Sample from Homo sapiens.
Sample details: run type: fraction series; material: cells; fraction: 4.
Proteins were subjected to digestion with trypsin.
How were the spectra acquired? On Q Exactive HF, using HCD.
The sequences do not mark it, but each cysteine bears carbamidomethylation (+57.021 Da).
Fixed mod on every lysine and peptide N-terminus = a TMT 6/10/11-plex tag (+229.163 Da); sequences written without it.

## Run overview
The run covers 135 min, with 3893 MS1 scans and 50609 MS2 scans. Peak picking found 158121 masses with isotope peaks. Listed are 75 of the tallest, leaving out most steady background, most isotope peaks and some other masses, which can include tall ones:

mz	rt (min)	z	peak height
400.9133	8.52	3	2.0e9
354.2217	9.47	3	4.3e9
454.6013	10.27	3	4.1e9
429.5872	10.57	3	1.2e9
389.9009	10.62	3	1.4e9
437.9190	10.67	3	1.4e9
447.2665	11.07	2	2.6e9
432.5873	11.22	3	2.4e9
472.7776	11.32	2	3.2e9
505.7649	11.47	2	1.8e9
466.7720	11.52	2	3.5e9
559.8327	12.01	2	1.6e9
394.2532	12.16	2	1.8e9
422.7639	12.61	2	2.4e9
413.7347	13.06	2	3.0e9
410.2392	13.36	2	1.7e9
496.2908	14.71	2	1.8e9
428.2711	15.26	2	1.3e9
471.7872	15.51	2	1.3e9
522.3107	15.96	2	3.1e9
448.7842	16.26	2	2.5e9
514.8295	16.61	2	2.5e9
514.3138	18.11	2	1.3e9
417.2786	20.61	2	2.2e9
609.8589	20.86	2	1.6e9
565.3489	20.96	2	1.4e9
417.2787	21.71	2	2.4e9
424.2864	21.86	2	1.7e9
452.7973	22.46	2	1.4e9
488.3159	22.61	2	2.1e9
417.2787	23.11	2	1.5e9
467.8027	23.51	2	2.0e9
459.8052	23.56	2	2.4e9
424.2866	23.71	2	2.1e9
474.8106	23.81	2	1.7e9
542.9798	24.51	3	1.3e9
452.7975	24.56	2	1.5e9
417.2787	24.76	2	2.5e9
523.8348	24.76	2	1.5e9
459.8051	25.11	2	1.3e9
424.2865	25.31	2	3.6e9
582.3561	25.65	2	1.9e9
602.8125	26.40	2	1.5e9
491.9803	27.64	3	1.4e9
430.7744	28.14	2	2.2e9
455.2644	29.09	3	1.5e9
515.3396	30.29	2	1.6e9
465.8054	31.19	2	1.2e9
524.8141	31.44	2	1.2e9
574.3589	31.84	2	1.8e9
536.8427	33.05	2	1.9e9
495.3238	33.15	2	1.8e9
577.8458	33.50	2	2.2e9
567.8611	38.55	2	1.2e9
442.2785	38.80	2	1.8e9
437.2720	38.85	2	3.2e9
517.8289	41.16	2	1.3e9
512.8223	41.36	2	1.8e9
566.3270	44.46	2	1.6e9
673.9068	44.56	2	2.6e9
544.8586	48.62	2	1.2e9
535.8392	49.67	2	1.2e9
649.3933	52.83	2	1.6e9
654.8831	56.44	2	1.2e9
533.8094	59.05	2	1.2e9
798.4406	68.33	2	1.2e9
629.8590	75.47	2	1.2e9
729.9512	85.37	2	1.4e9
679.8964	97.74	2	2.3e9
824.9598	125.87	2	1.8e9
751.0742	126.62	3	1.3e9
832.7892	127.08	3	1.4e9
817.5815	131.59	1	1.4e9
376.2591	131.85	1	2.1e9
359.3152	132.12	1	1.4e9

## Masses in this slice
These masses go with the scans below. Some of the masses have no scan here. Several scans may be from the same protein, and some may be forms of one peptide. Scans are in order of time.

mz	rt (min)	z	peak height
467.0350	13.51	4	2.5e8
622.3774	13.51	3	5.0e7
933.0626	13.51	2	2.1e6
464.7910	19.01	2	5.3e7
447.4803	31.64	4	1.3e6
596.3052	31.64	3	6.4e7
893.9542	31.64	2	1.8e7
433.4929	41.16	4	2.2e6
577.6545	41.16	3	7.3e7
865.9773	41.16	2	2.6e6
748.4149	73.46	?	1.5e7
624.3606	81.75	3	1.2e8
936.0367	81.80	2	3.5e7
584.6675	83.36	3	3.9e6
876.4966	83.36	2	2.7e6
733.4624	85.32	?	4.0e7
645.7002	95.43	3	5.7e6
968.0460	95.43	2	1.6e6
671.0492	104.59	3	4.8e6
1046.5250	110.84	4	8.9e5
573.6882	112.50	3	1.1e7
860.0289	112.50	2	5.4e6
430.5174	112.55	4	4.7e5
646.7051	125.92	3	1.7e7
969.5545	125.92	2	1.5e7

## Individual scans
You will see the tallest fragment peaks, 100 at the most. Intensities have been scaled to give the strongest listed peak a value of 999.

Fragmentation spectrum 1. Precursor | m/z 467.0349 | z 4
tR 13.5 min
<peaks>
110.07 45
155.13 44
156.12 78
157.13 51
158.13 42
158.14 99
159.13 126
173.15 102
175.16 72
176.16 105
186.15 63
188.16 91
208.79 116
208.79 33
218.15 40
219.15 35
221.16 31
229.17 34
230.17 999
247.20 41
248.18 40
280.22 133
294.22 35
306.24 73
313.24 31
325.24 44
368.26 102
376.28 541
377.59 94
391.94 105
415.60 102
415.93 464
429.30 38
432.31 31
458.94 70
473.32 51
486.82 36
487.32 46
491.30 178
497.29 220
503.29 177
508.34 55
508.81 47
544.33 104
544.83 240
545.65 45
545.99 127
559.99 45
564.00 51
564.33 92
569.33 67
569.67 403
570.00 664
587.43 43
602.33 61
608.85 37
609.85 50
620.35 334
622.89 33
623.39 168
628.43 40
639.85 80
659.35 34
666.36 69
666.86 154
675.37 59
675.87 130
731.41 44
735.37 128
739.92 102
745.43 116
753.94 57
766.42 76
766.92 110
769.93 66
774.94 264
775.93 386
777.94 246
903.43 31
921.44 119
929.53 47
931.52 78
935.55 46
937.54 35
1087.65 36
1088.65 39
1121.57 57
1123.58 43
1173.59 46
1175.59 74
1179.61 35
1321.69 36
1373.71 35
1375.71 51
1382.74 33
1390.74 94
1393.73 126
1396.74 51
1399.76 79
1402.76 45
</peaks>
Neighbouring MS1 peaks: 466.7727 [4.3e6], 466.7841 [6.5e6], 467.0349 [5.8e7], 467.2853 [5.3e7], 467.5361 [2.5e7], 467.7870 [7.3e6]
Peak identities:
ion	m/z
y(1)+ +K	376.28
y(2)+ +D	491.30
y(3)+ +E	620.35
y(4)+ +D	735.37
y(6)+ +GE	921.44
y(7)++ +K	639.85
b(1)+ +K	587.43
b(1)++	294.22
b(4)+++ +KGE	377.59
b(5)++ +D	623.39
b(5)+++	415.93
b(6)+++ +E	458.94
b(7)++ +D	745.43
b(7)+++	497.29
y(3)-H2O+	602.33
y(6)-H2O+	903.43
int(KGE)	544.33
int(KGED)	659.35
cleaved tag	230.17
Best candidate: KKGEDEDK
Confidence: 99%
From: Proteasome activator complex subunit 1 (PSME1, Q06323)

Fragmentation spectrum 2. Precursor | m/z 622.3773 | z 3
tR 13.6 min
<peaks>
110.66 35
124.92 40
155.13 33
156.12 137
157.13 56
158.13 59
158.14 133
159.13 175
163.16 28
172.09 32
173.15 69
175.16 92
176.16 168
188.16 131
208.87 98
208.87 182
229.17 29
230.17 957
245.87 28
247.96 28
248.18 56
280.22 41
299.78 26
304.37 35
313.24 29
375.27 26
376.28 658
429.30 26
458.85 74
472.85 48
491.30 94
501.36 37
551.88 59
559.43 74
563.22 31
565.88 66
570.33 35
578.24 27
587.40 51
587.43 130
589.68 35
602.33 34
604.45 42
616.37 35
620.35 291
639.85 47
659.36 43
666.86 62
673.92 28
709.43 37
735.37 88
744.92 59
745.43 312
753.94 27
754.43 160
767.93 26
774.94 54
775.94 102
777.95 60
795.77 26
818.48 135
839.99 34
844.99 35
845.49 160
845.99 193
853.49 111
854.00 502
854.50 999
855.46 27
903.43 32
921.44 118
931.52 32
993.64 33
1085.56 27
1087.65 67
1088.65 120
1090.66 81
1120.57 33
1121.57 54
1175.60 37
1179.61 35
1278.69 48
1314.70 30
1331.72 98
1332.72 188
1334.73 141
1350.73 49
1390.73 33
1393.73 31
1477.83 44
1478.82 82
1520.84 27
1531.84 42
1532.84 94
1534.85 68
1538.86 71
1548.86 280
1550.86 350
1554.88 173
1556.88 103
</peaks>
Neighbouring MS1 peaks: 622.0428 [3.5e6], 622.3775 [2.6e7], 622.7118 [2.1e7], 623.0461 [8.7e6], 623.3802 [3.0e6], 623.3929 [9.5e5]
Same neutral mass as scan 1, at another charge and at about the same time. Shared peaks include scan 1's b(1)+, b(7)++, y(1)+, y(2)+, y(3)+, y(4)+, y(6)+ and y(7)++.
Peak identities:
ion	m/z
y(1)+ +K	376.28
y(2)+ +D	491.30
y(3)+ +E	620.35
y(4)+ +D	735.37
y(6)+ +GE	921.44
y(7)+ +K	1278.69
y(7)++	639.85
b(1)+ +K	587.43
b(2)++ +K	472.85
b(3)++ +G	501.36
b(4)++ +E	565.88
b(7)++ +DED	745.43
y(3)-H2O+	602.33
y(6)-H2O+	903.43
a(1)+	559.43
precursor-H2O+++	616.37
int(KGED)	659.36
cleaved tag	230.17
Best candidate: KKGEDEDK
Confidence: 99%
From: Proteasome activator complex subunit 1 (PSME1, Q06323)

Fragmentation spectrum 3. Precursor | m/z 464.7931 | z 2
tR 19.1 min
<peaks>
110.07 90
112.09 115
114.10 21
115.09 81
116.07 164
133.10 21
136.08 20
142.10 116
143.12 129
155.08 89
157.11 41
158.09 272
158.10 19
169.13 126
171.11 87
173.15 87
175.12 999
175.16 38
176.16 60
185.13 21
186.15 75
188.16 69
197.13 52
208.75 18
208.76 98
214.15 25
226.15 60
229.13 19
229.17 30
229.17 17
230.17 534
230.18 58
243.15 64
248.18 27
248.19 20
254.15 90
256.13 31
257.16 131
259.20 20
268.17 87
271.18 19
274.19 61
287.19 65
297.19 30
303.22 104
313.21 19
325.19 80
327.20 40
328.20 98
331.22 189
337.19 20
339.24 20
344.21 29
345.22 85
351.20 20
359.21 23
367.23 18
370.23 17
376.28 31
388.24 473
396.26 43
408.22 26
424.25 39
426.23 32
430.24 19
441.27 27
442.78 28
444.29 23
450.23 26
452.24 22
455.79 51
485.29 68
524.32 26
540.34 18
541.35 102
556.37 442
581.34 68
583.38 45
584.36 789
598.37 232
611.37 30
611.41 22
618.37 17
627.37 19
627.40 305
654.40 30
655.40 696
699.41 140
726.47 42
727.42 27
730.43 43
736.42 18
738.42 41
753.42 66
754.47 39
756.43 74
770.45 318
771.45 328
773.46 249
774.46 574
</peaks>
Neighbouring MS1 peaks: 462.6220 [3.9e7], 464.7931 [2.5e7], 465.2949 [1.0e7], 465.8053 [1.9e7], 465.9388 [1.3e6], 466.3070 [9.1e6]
Peak identities:
ion	m/z
y(1)+ +R	175.12
y(2)+ +V	274.19
y(3)+ +A	345.22
y(4)+ +V	444.29
y(5)+ +P	541.35
y(5)++	271.18
y(6)+ +G	598.37
b(1)+ +T	331.22
b(2)+ +G	388.24
b(3)+ +P	485.29
b(4)+ +V	584.36
b(5)+ +A	655.40
b(6)+ +V	754.47
y(1)-H2O+	157.11
y(1)-NH3+	158.09
y(2)-NH3+	257.16
y(3)-NH3+	328.20
y(5)-NH3+	524.32
y(6)-NH3+	581.34
b(2)-H2O+	370.23
a(1)+	303.22
a(4)+	556.37
a(5)+	627.40
a(6)+	726.47
precursor-H2O++	455.79
int(VA-CO)	143.12
int(GP)	155.08
int(PV-CO)	169.13
int(VA)	171.11
int(PV)	197.13
int(GPV)	254.15
int(PVA)	268.17
int(GPVA)	325.19
int(PVAV)	367.23
imm R-NH3	112.09
cleaved tag	230.17
Best candidate: TGPVAVR
Confidence: 99%
From: Nuclear pore complex protein Nup205 (NUP205, Q92621)

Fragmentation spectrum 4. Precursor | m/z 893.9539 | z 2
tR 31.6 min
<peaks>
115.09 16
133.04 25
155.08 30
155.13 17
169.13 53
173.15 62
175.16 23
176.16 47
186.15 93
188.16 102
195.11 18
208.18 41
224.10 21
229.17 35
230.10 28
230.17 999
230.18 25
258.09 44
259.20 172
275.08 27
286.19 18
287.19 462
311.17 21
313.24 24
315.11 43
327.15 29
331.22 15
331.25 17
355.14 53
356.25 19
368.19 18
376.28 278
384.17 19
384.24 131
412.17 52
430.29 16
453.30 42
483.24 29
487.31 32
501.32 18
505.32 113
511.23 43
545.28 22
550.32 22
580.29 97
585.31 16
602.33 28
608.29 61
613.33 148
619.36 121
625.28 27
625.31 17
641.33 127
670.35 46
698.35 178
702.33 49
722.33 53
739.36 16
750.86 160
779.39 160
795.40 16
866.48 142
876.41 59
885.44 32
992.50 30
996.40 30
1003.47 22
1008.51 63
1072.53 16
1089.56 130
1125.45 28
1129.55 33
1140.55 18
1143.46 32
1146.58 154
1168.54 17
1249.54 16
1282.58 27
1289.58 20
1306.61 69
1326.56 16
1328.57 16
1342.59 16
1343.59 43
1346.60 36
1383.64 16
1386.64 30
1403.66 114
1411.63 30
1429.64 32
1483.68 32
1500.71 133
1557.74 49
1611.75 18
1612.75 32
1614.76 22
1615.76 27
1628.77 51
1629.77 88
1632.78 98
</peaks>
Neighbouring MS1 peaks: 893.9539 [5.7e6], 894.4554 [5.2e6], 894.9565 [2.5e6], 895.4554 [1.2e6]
Peak identities:
ion	m/z
y(1)+ +K	376.28
y(2)+ +E	505.32
y(3)+ +N	619.36
y(4)+ +C	779.39
y(6)+ +VN	992.50
y(7)+ +P	1089.56
y(7)++	545.28
y(8)+ +G	1146.58
y(9)+ +C	1306.61
y(10)+ +P	1403.66
y(10)++	702.33
y(11)+ +P	1500.71
y(11)++	750.86
b(1)+ +G	287.19
b(2)+ +P	384.24
b(4)+ +PC	641.33
b(5)+ +G	698.35
b(6)+ +P	795.40
b(8)+ +VN	1008.51
b(9)+ +C	1168.54
b(10)+ +N	1282.58
b(11)+ +E	1411.63
y(2)-H2O+	487.31
y(3)-NH3+	602.33
y(5)-NH3+	876.41
y(7)-NH3+	1072.53
y(8)-NH3+	1129.55
y(9)-NH3+	1289.58
y(10)-NH3+	1386.64
y(11)-NH3+	1483.68
a(1)+	259.20
a(2)+	356.25
a(3)+	453.30
a(4)+	613.33
a(5)+	670.35
a(9)+	1140.55
a(11)+	1383.64
precursor-NH3++	885.44
int(GP)	155.08
int(PP)	195.11
int(PC-CO)	230.10
int(PC)	258.09
int(NC)	275.08
int(PVN)	311.17
int(PCG)	315.11
int(PPC)	355.14
int(GPVN)	368.19
int(PPCG)	412.17
int(PCGPV)	511.23
int(PPCGPV)	608.29
int(PCGPVN)	625.28
imm C(cam)	133.04
cleaved tag	230.17
Best candidate: GPPCGPVNCNEK
Confidence: 99%
From: Proteasome activator complex subunit 1 (PSME1, Q06323)

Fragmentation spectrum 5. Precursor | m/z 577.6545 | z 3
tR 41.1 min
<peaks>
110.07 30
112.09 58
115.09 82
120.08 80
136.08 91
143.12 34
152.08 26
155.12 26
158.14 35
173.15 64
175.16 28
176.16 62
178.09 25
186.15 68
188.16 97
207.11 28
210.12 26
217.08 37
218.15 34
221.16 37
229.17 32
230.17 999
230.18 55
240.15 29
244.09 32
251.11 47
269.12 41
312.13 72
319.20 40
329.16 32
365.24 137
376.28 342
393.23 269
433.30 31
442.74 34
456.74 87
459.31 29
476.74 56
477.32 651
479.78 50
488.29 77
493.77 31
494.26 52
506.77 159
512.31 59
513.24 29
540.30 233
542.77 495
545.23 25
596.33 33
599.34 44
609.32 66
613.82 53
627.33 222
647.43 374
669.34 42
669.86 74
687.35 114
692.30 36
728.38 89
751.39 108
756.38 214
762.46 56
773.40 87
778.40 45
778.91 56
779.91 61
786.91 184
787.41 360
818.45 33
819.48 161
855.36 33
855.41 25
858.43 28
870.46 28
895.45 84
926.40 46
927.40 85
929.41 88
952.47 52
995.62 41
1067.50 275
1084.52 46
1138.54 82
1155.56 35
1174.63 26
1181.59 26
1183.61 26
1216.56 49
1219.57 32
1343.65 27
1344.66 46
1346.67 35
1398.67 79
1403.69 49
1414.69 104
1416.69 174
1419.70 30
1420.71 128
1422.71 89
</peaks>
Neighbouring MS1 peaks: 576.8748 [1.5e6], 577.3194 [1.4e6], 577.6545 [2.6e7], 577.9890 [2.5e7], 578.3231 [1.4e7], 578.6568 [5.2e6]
Peak identities:
ion	m/z
y(1)+ +K	376.28
y(2)+ +T	477.32
y(4)+ +AV	647.43
y(5)+ +D	762.46
y(6)+ +G	819.48
y(7)++ +R	488.29
y(9)++ +SE	596.33
y(10)++ +F	669.86
b(1)+ +Y	393.23
b(2)+ +F	540.30
b(3)+ +S	627.33
b(4)+ +E	756.38
b(5)++ +R	456.74
b(7)+ +GD	1084.52
b(7)++	542.77
b(8)+ +A	1155.56
y(2)-H2O+	459.31
y(7)-NH3++	479.78
y(9)-NH3+	1174.63
b(3)-H2O+	609.32
b(5)-NH3+	895.45
b(6)-NH3+	952.47
b(6)-NH3++	476.74
b(7)-NH3+	1067.50
b(8)-NH3+	1138.54
b(10)-H2O++	669.34
a(1)+	365.24
a(2)+	512.31
a(3)+	599.34
a(4)+	728.38
int(SE)	217.08
int(GDA)	244.09
int(RGD)	329.16
imm R-NH3	112.09
imm F	120.08
imm Y	136.08
cleaved tag	230.17
Best candidate: YFSERGDAVTK
Confidence: 99%
From: Proteasome activator complex subunit 1 (PSME1, Q06323)

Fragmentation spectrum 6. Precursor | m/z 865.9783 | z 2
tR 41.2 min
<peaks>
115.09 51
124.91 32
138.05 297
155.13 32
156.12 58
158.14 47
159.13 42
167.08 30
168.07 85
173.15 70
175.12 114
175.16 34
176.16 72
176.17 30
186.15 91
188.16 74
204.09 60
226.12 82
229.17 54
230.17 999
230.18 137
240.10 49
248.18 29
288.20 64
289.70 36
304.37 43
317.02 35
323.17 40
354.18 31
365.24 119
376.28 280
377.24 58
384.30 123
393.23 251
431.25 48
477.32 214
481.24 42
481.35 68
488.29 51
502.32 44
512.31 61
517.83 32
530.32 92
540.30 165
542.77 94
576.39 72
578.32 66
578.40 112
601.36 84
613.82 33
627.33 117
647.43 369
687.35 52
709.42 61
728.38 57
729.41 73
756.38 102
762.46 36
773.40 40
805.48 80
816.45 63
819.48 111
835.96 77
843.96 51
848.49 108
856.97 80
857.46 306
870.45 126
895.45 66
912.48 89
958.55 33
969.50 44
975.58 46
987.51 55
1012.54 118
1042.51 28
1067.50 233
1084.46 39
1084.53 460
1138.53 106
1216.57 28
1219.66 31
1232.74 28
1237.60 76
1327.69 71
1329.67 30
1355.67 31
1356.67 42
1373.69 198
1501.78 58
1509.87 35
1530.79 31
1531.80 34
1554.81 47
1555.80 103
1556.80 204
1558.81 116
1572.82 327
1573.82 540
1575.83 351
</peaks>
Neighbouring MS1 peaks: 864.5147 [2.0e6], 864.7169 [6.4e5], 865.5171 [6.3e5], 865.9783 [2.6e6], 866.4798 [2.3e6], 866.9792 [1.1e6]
Same neutral mass as scan 5, at another charge and at about the same time. Recurring here: scan 5's b(7)+, b(7)++, y(1)+, y(2)+, y(4)+, y(5)+, y(6)+ and y(7)++.
Peak identities:
ion	m/z
y(1)+ +K	376.28
y(2)+ +T	477.32
y(3)+ +V	576.39
y(4)+ +A	647.43
y(5)+ +D	762.46
y(6)+ +G	819.48
y(7)+ +R	975.58
y(7)++	488.29
b(1)+ +Y	393.23
b(2)+ +F	540.30
b(3)+ +S	627.33
b(4)+ +E	756.38
b(5)+ +R	912.48
b(6)+ +G	969.50
b(7)+ +D	1084.53
b(7)++	542.77
b(10)+ +AVT	1355.67
y(7)-NH3+	958.55
b(5)-NH3+	895.45
b(7)-NH3+	1067.50
b(8)-NH3+	1138.53
b(9)-NH3+	1237.60
a(1)+	365.24
a(2)+	512.31
a(4)+	728.38
a(10)+	1327.69
precursor-H2O++	856.97
precursor-NH3++	857.46
cleaved tag	230.17
b(10)+ 13C	1356.67
Best candidate: YFSERGDAVTK
Confidence: 99%
From: Proteasome activator complex subunit 1 (PSME1, Q06323)

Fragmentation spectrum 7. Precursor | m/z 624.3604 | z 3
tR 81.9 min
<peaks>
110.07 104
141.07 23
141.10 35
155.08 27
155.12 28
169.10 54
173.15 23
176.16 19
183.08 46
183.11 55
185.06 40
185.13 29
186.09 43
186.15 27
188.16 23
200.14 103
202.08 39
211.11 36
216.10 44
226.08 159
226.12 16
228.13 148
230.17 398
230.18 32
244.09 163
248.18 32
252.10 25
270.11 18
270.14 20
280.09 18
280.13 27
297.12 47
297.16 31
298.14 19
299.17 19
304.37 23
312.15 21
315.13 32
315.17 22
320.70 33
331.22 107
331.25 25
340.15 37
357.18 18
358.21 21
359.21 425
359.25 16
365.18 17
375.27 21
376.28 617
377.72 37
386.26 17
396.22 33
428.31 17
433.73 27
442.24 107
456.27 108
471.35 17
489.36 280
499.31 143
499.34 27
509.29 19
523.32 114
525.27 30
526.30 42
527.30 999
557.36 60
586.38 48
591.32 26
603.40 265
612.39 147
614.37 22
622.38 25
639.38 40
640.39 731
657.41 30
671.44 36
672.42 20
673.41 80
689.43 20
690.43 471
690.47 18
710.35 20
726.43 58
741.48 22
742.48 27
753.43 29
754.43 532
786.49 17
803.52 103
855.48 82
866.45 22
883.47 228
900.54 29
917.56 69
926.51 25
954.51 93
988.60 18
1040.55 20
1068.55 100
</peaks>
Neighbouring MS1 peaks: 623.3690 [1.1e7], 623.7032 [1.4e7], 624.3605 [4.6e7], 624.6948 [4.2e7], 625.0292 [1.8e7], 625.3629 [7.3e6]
Peak identities:
ion	m/z
y(1)+ +K	376.28
y(2)+ +L	489.36
y(3)+ +N	603.40
y(4)+ +S	690.43
y(5)+ +L	803.52
y(6)+ +N	917.56
y(7)+ +A	988.60
b(1)+ +E	359.21
b(2)+ +P	456.27
b(3)+ +A	527.30
b(4)+ +L	640.39
b(5)+ +N	754.43
b(6)+ +E	883.47
b(7)+ +A	954.51
b(8)+ +N	1068.55
y(1)-NH3+	359.25
y(2)-H2O+	471.35
y(3)-NH3+	586.38
y(4)-H2O+	672.42
y(4)-NH3+	673.41
y(5)-NH3+	786.49
y(6)-NH3+	900.54
b(3)-H2O+	509.29
b(4)-H2O+	622.38
b(6)-NH3+	866.45
a(1)+	331.22
a(3)+	499.31
a(4)+	612.39
a(5)+	726.43
a(6)+	855.48
a(7)+	926.51
a(8)+	1040.55
int(PA-CO)	141.10
int(PA)	169.10
int(AL)	185.13
int(AN)	186.09
int(LN-CO)	200.14
int(SN)	202.08
int(NE-CO)	216.10
int(NE-H2O)	226.08
int(LN)	228.13
int(NE)	244.09
int(NEA-H2O)	297.12
int(NLS-H2O)	297.16
int(ALN)	299.17
int(NEA)	315.13
int(NLS)	315.17
int(LNE)	357.18
int(PALN)	396.22
int(PALNE)	525.27
cleaved tag	230.17
Best candidate: EPALNEANLSNLK
Confidence: 99%
From: Proteasome activator complex subunit 1 (PSME1, Q06323)

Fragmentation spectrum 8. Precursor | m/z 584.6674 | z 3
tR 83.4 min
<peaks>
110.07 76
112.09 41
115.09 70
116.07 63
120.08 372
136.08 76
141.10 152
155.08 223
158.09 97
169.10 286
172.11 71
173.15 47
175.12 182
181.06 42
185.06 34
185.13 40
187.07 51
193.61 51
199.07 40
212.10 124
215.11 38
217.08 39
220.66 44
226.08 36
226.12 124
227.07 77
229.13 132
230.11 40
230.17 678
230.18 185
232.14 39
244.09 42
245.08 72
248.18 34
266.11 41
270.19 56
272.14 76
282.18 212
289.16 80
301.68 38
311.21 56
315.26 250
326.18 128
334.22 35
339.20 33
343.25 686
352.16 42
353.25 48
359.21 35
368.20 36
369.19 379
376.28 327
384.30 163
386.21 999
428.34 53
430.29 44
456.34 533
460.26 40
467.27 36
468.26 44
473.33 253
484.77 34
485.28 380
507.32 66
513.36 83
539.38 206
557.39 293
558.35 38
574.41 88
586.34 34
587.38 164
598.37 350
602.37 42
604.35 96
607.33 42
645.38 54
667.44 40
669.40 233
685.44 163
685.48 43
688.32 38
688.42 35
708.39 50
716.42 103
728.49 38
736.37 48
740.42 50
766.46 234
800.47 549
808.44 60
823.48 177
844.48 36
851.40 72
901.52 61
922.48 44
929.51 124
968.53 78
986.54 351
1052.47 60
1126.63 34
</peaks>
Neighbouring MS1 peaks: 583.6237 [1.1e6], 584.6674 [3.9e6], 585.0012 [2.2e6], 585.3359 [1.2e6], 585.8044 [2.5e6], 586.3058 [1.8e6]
Peak identities:
ion	m/z
y(1)+ +R	175.12
y(2)+ +G	232.14
y(3)+ +G	289.16
y(4)+ +P	386.21
y(4)++	193.61
y(5)+ +V	485.28
y(6)+ +L	598.37
y(7)+ +A	669.40
y(8)+ +P	766.46
y(9)+ +G	823.48
b(1)+ +L	343.25
b(2)+ +L	456.34
b(3)+ +T	557.39
b(4)+ +Q	685.44
b(5)+ +D	800.47
b(6)+ +E	929.51
b(7)+ +G	986.54
y(1)-NH3+	158.09
y(2)-NH3+	215.11
y(3)-NH3+	272.14
y(4)-H2O+	368.20
y(4)-NH3+	369.19
y(5)-NH3+	468.26
b(3)-H2O+	539.38
b(4)-H2O+	667.44
b(7)-H2O+	968.53
a(1)+	315.26
a(2)+	428.34
a(6)+	901.52
int(PA-CO)	141.10
int(GP)	155.08
int(PA)	169.10
int(AL)	185.13
int(EG)	187.07
int(PGG)	212.10
int(DE-CO)	217.08
int(GPA)	226.12
int(DE-H2O)	227.07
int(TQ)	230.11
int(QD)	244.09
int(DE)	245.08
int(PAL)	282.18
int(GPAL)	339.20
imm R-NH3	112.09
cleaved tag	230.17
Best candidate: LLTQDEGPALVPGGR
Confidence: 99%
From: Iron-sulfur cluster assembly factor IBA57, mitochondrial (IBA57, Q5T440)

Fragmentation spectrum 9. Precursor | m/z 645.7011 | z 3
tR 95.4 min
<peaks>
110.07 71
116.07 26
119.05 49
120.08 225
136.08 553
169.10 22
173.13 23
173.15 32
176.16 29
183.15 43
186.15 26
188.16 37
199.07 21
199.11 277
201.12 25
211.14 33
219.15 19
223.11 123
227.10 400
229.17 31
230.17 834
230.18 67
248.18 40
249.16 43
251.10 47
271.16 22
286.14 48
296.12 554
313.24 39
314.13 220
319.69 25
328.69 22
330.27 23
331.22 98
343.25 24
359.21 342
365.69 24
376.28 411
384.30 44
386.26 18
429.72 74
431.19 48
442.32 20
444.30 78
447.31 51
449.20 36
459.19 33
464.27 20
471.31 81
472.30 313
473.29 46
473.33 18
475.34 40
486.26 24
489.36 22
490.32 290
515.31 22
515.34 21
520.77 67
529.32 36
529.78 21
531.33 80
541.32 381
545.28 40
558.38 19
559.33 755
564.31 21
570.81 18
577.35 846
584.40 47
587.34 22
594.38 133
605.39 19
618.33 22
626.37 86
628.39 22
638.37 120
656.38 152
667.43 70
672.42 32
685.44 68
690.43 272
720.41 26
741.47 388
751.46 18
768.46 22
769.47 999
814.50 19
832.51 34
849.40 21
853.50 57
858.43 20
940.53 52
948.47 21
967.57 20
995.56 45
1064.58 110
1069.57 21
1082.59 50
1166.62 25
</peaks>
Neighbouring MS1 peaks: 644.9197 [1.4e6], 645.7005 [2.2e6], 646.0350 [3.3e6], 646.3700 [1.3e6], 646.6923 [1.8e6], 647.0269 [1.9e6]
Peak identities:
ion	m/z
y(1)+ +K	376.28
y(2)+ +N	490.32
y(3)+ +S	577.35
y(4)+ +L	690.43
y(5)+ +Y	853.50
y(6)+ +S	940.53
y(7)+ +E	1069.57
y(8)+ +P	1166.62
b(1)+ +E	359.21
b(2)+ +L	472.30
b(3)+ +S	559.33
b(4)+ +P	656.38
b(5)+ +L	769.47
b(7)+ +PE	995.56
b(8)+ +S	1082.59
y(2)-NH3+	473.29
y(4)-H2O+	672.42
b(3)-H2O+	541.32
b(4)-H2O+	638.37
b(5)-H2O+	751.46
b(8)-H2O+	1064.58
a(1)+	331.22
a(2)+	444.30
a(3)+	531.33
a(4)+	628.39
a(5)+	741.47
a(7)+	967.57
int(LS-CO)	173.13
int(PL-CO)	183.15
int(PE-CO)	199.11
int(LS)	201.12
int(PL)	211.14
int(SY-CO)	223.11
int(PE)	227.10
int(SY)	251.10
int(PES-H2O)	296.12
int(PES)	314.13
imm Y	136.08
cleaved tag	230.17
Best candidate: ELSPLPESYLSNK
Confidence: 99%
From: Acyl-coenzyme A diphosphatase FITM2 (FITM2, Q8N6M3)
Probably co-isolated: GLAITFVSDENDAK (3+), giving y(2)+ 447.31, b(3)+ 471.31, b(4)+ 584.40, b(5)+ 685.44, b(6)+ 832.51

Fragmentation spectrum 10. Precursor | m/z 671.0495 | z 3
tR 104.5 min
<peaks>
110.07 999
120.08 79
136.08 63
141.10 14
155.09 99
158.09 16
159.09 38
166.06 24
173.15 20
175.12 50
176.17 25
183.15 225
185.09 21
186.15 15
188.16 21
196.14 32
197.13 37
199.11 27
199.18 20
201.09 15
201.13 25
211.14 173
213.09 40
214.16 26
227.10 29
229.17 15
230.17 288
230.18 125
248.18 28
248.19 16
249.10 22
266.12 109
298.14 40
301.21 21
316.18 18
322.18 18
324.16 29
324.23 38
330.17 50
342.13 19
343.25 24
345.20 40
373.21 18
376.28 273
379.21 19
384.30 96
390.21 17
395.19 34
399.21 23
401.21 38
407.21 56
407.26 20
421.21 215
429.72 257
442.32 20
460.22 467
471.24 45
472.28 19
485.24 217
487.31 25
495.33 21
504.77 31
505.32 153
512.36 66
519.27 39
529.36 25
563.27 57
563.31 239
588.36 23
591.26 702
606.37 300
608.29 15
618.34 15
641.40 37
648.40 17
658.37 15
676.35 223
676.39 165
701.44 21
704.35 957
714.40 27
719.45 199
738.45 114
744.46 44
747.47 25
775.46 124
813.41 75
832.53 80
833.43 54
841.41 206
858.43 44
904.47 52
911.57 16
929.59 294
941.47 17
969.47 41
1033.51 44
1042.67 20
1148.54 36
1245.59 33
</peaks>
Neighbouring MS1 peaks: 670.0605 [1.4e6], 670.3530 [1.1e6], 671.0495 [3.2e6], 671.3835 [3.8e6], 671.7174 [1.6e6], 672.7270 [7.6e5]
Peak identities:
ion	m/z
y(1)+ +K	376.28
y(2)+ +E	505.32
y(3)+ +T	606.37
y(4)+ +L	719.45
y(5)+ +L	832.53
y(6)+ +P	929.59
y(7)+ +L	1042.67
b(1)+ +D	345.20
b(2)+ +D	460.22
b(3)+ +M	591.26
b(4)+ +I	704.35
b(5)+ +H	841.41
b(5)++	421.21
b(6)+ +Q	969.47
b(6)++	485.24
y(2)-H2O+	487.31
y(3)-H2O+	588.36
y(4)-H2O+	701.44
y(6)-H2O+	911.57
a(3)+	563.27
a(4)+	676.35
a(5)+	813.41
a(6)+	941.47
int(LP-CO)	183.15
int(LP)	211.14
int(HQ)	266.12
int(LPL)	324.23
int(IHQ)	379.21
imm H	110.07
cleaved tag	230.17
Best candidate: DDMIHQLPLLTEK
Confidence: 99%
From: Nuclear pore complex protein Nup205 (NUP205, Q92621)

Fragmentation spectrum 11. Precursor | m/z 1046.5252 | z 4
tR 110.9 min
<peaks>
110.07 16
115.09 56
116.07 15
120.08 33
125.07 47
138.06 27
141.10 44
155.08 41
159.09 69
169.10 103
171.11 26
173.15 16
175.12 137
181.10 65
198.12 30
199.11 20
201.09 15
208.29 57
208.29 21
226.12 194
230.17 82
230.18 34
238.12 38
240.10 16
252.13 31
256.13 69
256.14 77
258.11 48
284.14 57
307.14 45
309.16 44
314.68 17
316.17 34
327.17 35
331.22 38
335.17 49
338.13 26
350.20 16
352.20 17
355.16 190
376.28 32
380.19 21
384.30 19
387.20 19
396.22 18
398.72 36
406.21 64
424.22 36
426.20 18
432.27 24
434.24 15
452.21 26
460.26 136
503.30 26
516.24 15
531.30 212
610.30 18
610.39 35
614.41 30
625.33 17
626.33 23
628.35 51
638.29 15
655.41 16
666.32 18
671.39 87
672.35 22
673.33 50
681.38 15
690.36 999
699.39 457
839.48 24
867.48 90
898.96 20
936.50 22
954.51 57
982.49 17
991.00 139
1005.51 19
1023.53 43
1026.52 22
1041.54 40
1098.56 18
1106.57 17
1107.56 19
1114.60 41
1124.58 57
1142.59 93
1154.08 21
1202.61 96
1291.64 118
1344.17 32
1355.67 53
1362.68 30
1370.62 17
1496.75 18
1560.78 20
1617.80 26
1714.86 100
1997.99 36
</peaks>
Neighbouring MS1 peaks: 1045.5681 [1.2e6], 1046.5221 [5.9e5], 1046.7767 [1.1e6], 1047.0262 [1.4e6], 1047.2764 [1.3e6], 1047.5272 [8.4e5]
Peak identities:
ion	m/z
y(1)+ +R	175.12
y(6)+	690.36
y(12)+	1355.67
y(16)++	898.96
y(18)++ +PS	991.00
y(19)++ +A	1026.52
y(22)++ +GPT	1154.08
y(23)++ +P	1202.61
y(25)++ +PW	1344.17
b(1)+ +T	331.22
b(2)+ +E	460.26
b(3)+ +A	531.30
b(4)+ +P	628.35
b(5)+ +A	699.39
b(7)+ +PA	867.48
b(8)+ +S	954.51
b(9)+ +S	1041.54
b(10)+ +T	1142.59
b(13)+ +PQE	1496.75
y(6)-H2O+	672.35
y(6)-NH3+	673.33
y(18)-NH3++	982.49
b(5)-H2O+	681.38
b(8)-H2O+	936.50
b(9)-H2O+	1023.53
b(10)-H2O+	1124.58
a(2)+	432.27
a(3)+	503.30
a(5)+	671.39
a(7)+	839.48
a(10)+	1114.60
int(AP-CO)	141.10
int(PG)	155.08
int(AP)	169.10
int(AV)	171.11
int(TP-H2O)	181.10
int(PQ-CO)	198.12
int(TP)	199.11
int(EA)	201.09
int(PQ)	226.12
int(PAS-H2O)	238.12
int(QE-H2O)	240.10
int(PGP)	252.13
int(PAS)	256.13
int(PW-CO)	256.14
int(QE)	258.11
int(PW)	284.14
int(TPQ-H2O)	309.16
int(PAF)	316.17
int(TPQ)	327.17
int(PQE)	355.16
int(PAFA)	387.20
int(PAPAS)	424.22
int(PQEP)	452.21
int(PAFAE)	516.24
int(PSPTSR)	626.33
int(PQEPW)	638.29
int(PPWAVD)	666.32
imm F	120.08
imm W	159.09
cleaved tag	230.17
Best candidate: TEAPAPASSTPQEPWPGPTAPSPTSRPPWAVDPAFAER
Confidence: 90%
From: PDZ and LIM domain protein 7 (PDLIM7, Q9NR12)

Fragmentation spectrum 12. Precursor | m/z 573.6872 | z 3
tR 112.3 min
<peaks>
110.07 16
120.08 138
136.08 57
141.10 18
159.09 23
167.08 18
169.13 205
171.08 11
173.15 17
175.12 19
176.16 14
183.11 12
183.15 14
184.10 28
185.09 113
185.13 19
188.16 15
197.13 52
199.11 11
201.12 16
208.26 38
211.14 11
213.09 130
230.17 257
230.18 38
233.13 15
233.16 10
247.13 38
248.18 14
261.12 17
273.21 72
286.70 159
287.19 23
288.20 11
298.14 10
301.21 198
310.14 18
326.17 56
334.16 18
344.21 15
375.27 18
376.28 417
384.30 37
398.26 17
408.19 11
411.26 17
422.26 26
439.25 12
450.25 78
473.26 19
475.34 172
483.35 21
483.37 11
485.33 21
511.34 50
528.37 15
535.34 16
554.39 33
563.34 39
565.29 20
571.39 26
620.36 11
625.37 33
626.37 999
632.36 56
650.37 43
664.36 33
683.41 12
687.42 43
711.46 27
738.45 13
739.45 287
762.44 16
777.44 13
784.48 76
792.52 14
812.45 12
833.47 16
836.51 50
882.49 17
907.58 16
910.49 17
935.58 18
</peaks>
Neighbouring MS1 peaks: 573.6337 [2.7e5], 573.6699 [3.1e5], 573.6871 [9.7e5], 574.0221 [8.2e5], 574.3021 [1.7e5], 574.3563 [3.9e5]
Peak identities:
ion	m/z
y(1)+ +K	376.28
y(2)+ +V	475.34
y(3)++ +P	286.70
y(4)+ +D	687.42
y(4)++	344.21
y(5)+ +P	784.48
b(1)+ +A	301.21
b(2)+ +P	398.26
b(3)+ +L	511.34
b(4)+ +D	626.37
b(5)+ +I	739.45
b(6)+ +P	836.51
b(7)+ +V	935.58
y(3)-H2O+	554.39
a(1)+	273.21
a(3)+	483.35
a(5)+	711.46
a(7)+	907.58
int(PV-CO)	169.13
int(PL-CO)	183.15
int(PD-CO)	185.09
int(PV)	197.13
int(PL)	211.14
int(PD)	213.09
int(PDP)	310.14
int(PLD)	326.17
int(PLDI)	439.25
cleaved tag	230.17
Best candidate: APLDIPVPDPVK
Confidence: 99%
From: Proteasome activator complex subunit 1 (PSME1, Q06323)

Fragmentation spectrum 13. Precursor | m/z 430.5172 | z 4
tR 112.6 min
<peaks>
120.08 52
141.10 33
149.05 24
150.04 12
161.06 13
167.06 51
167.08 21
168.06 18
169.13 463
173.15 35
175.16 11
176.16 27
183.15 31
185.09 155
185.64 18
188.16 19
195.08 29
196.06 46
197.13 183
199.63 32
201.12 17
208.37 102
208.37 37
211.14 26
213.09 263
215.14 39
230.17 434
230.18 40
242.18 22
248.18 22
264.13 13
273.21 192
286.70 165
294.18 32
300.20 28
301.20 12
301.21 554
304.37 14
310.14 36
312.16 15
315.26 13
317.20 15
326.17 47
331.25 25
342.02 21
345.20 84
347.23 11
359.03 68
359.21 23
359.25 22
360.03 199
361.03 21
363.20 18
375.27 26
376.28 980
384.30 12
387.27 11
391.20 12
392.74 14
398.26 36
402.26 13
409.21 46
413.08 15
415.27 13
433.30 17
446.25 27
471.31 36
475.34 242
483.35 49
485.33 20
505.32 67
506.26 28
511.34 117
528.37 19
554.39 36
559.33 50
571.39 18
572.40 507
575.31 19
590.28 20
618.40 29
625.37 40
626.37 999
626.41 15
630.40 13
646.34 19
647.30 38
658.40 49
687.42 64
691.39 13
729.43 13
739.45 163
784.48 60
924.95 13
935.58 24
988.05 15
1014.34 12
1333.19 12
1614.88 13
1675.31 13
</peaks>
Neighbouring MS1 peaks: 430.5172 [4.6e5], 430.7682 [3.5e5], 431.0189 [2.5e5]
Same neutral mass as scan 12, at another charge and at about the same time. Recurring here: that scan's b(4)+, b(5)+, b(7)+, y(1)+, y(2)+, y(3)++, y(4)+ and y(5)+.
Peak identities:
ion	m/z
y(1)+ +K	376.28
y(2)+ +V	475.34
y(3)+ +P	572.40
y(3)++	286.70
y(4)+ +D	687.42
y(5)+ +P	784.48
y(5)++	392.74
b(1)+ +A	301.21
b(2)+ +P	398.26
b(3)+ +L	511.34
b(4)+ +D	626.37
b(5)+ +I	739.45
b(7)+ +PV	935.58
y(1)-NH3+	359.25
y(3)-H2O+	554.39
a(1)+	273.21
a(3)+	483.35
int(PV-CO)	169.13
int(PL-CO)	183.15
int(PD-CO)	185.09
int(PV)	197.13
int(PL)	211.14
int(PD)	213.09
int(PVP)	294.18
int(PDP)	310.14
int(VPD)	312.16
int(PLD)	326.17
int(PVPD)	409.21
int(PVPDP)	506.26
cleaved tag	230.17
Best candidate: APLDIPVPDPVK
Confidence: 99%
From: Proteasome activator complex subunit 1 (PSME1, Q06323)

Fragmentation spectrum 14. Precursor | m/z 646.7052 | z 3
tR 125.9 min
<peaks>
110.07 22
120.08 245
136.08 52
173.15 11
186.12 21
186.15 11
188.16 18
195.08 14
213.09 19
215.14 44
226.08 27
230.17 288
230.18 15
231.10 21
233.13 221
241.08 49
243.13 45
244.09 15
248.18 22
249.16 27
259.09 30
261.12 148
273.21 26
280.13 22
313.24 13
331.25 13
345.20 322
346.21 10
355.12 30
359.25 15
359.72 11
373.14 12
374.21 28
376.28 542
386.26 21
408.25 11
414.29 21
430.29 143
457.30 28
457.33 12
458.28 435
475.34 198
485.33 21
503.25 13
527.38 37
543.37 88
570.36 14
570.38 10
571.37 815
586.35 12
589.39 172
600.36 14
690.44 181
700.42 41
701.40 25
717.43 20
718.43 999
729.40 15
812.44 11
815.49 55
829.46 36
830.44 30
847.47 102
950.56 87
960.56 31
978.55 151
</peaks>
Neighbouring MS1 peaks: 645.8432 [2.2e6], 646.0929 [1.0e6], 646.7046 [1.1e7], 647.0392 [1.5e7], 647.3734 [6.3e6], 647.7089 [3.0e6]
Peak identities:
ion	m/z
y(1)+ +K	376.28
y(2)+ +V	475.34
y(3)+ +N	589.39
y(4)++ +E	359.72
y(5)+ +E	847.47
y(6)+ +I	960.56
b(1)+ +D	345.20
b(2)+ +I	458.28
b(3)+ +L	571.37
b(4)+ +F	718.43
b(5)+ +P	815.49
b(6)+ +Y	978.55
y(1)-NH3+	359.25
y(2)-H2O+	457.33
y(4)-NH3+	701.40
y(5)-H2O+	829.46
y(5)-NH3+	830.44
b(4)-H2O+	700.42
a(2)+	430.29
a(3)+	543.37
a(4)+	690.44
a(6)+	950.56
int(IE-CO)	215.14
int(EN-H2O)	226.08
int(EE-CO)	231.10
int(PY-CO)	233.13
int(EE-H2O)	241.08
int(IE)	243.13
int(EN)	244.09
int(EE)	259.09
int(PY)	261.12
int(EEN-H2O)	355.12
int(EEN)	373.14
int(PYI)	374.21
int(PYIE)	503.25
imm F	120.08
imm Y	136.08
cleaved tag	230.17
Best candidate: DILFPYIEENVK
Confidence: 99%
From: Enolase-phosphatase E1 (ENOPH1, Q9UHY7)

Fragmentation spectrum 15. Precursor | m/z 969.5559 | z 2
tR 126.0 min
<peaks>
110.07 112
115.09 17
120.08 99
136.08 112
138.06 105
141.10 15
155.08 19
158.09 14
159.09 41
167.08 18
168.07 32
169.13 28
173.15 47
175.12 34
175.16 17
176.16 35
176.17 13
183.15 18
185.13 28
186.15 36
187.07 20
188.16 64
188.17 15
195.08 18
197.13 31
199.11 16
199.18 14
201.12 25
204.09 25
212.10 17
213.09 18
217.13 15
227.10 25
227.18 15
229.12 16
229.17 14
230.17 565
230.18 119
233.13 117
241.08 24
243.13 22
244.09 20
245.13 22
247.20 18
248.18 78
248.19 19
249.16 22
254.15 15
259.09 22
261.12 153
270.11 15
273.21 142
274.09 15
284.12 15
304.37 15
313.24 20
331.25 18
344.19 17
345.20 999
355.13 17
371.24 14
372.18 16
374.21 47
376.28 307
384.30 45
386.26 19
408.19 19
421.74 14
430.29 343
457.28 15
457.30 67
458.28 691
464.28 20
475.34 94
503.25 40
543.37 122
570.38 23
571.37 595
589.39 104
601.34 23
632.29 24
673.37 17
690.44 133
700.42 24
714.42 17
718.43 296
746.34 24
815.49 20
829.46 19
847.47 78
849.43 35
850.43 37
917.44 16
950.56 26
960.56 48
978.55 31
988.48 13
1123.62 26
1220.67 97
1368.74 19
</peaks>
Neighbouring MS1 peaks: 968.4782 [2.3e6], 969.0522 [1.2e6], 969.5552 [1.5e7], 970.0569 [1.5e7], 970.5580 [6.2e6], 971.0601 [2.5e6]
Same neutral mass as scan 14, in a different charge state and at about the same time. Recurring here: scan 14's b(4)+, b(5)+, b(6)+, y(1)+, y(2)+, y(3)+, y(5)+ and y(6)+.
Peak identities:
ion	m/z
y(1)+ +K	376.28
y(2)+ +V	475.34
y(3)+ +N	589.39
y(5)+ +EE	847.47
y(6)+ +I	960.56
y(7)+ +Y	1123.62
b(1)+ +D	345.20
b(2)+ +I	458.28
b(3)+ +L	571.37
b(4)+ +F	718.43
b(5)+ +P	815.49
b(6)+ +Y	978.55
b(8)+ +IE	1220.67
y(5)-H2O+	829.46
b(4)-H2O+	700.42
a(2)+	430.29
a(3)+	543.37
a(4)+	690.44
a(6)+	950.56
int(IL-CO)	199.18
int(FP-CO)	217.13
int(IL)	227.18
int(PY-CO)	233.13
int(EE-H2O)	241.08
int(IE)	243.13
int(EN)	244.09
int(FP)	245.13
int(EE)	259.09
int(PY)	261.12
int(IEE)	372.18
int(PYI)	374.21
int(FPY)	408.19
int(PYIE)	503.25
int(PYIEE)	632.29
int(PYIEEN)	746.34
imm F	120.08
imm Y	136.08
cleaved tag	230.17
Best candidate: DILFPYIEENVK
Confidence: 99%
From: Enolase-phosphatase E1 (ENOPH1, Q9UHY7)

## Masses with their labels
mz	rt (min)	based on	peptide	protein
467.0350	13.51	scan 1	KKGEDEDK	PSME1
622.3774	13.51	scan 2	KKGEDEDK	PSME1
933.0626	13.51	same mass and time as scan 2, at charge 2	KKGEDEDK	PSME1
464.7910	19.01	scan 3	TGPVAVR	NUP205
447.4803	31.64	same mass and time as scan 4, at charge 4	GPPCGPVNCNEK	PSME1
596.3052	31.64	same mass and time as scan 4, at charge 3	GPPCGPVNCNEK	PSME1
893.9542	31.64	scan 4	GPPCGPVNCNEK	PSME1
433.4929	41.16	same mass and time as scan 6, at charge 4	YFSERGDAVTK	PSME1
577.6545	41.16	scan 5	YFSERGDAVTK	PSME1
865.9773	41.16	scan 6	YFSERGDAVTK	PSME1
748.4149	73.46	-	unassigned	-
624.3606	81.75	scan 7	EPALNEANLSNLK	PSME1
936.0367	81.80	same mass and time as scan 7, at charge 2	EPALNEANLSNLK	PSME1
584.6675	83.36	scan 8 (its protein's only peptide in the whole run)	LLTQDEGPALVPGGR	IBA57 (rests on one peptide)
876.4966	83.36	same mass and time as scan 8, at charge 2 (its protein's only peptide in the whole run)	LLTQDEGPALVPGGR	IBA57 (rests on one peptide)
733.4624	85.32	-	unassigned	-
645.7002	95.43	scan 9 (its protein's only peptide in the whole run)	ELSPLPESYLSNK	FITM2 (rests on one peptide)
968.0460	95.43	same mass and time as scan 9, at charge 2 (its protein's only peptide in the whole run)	ELSPLPESYLSNK	FITM2 (rests on one peptide)
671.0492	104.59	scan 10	DDMIHQLPLLTEK	NUP205
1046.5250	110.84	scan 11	TEAPAPASSTPQEPWPGPTAPSPTSRPPWAVDPAFAER	PDLIM7
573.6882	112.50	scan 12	APLDIPVPDPVK	PSME1
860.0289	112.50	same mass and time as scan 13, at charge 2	APLDIPVPDPVK	PSME1
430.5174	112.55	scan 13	APLDIPVPDPVK	PSME1
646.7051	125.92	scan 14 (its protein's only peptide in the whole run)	DILFPYIEENVK	ENOPH1 (rests on one peptide)
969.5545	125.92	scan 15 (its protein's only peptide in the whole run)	DILFPYIEENVK	ENOPH1 (rests on one peptide)

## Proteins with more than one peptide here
- Scans 1, 2, 4, 5, 6, 7, 12 and 13: 5 peptides of Proteasome activator complex subunit 1 (PSME1, Q06323). These scans cover residues 46-70, 90-109 and 177-187 of its 249 residues.
- Scans 3 and 10: 2 peptides of Nuclear pore complex protein Nup205 (NUP205, Q92621). These scans cover residues 292-304 and 1048-1054 of its 2012 residues.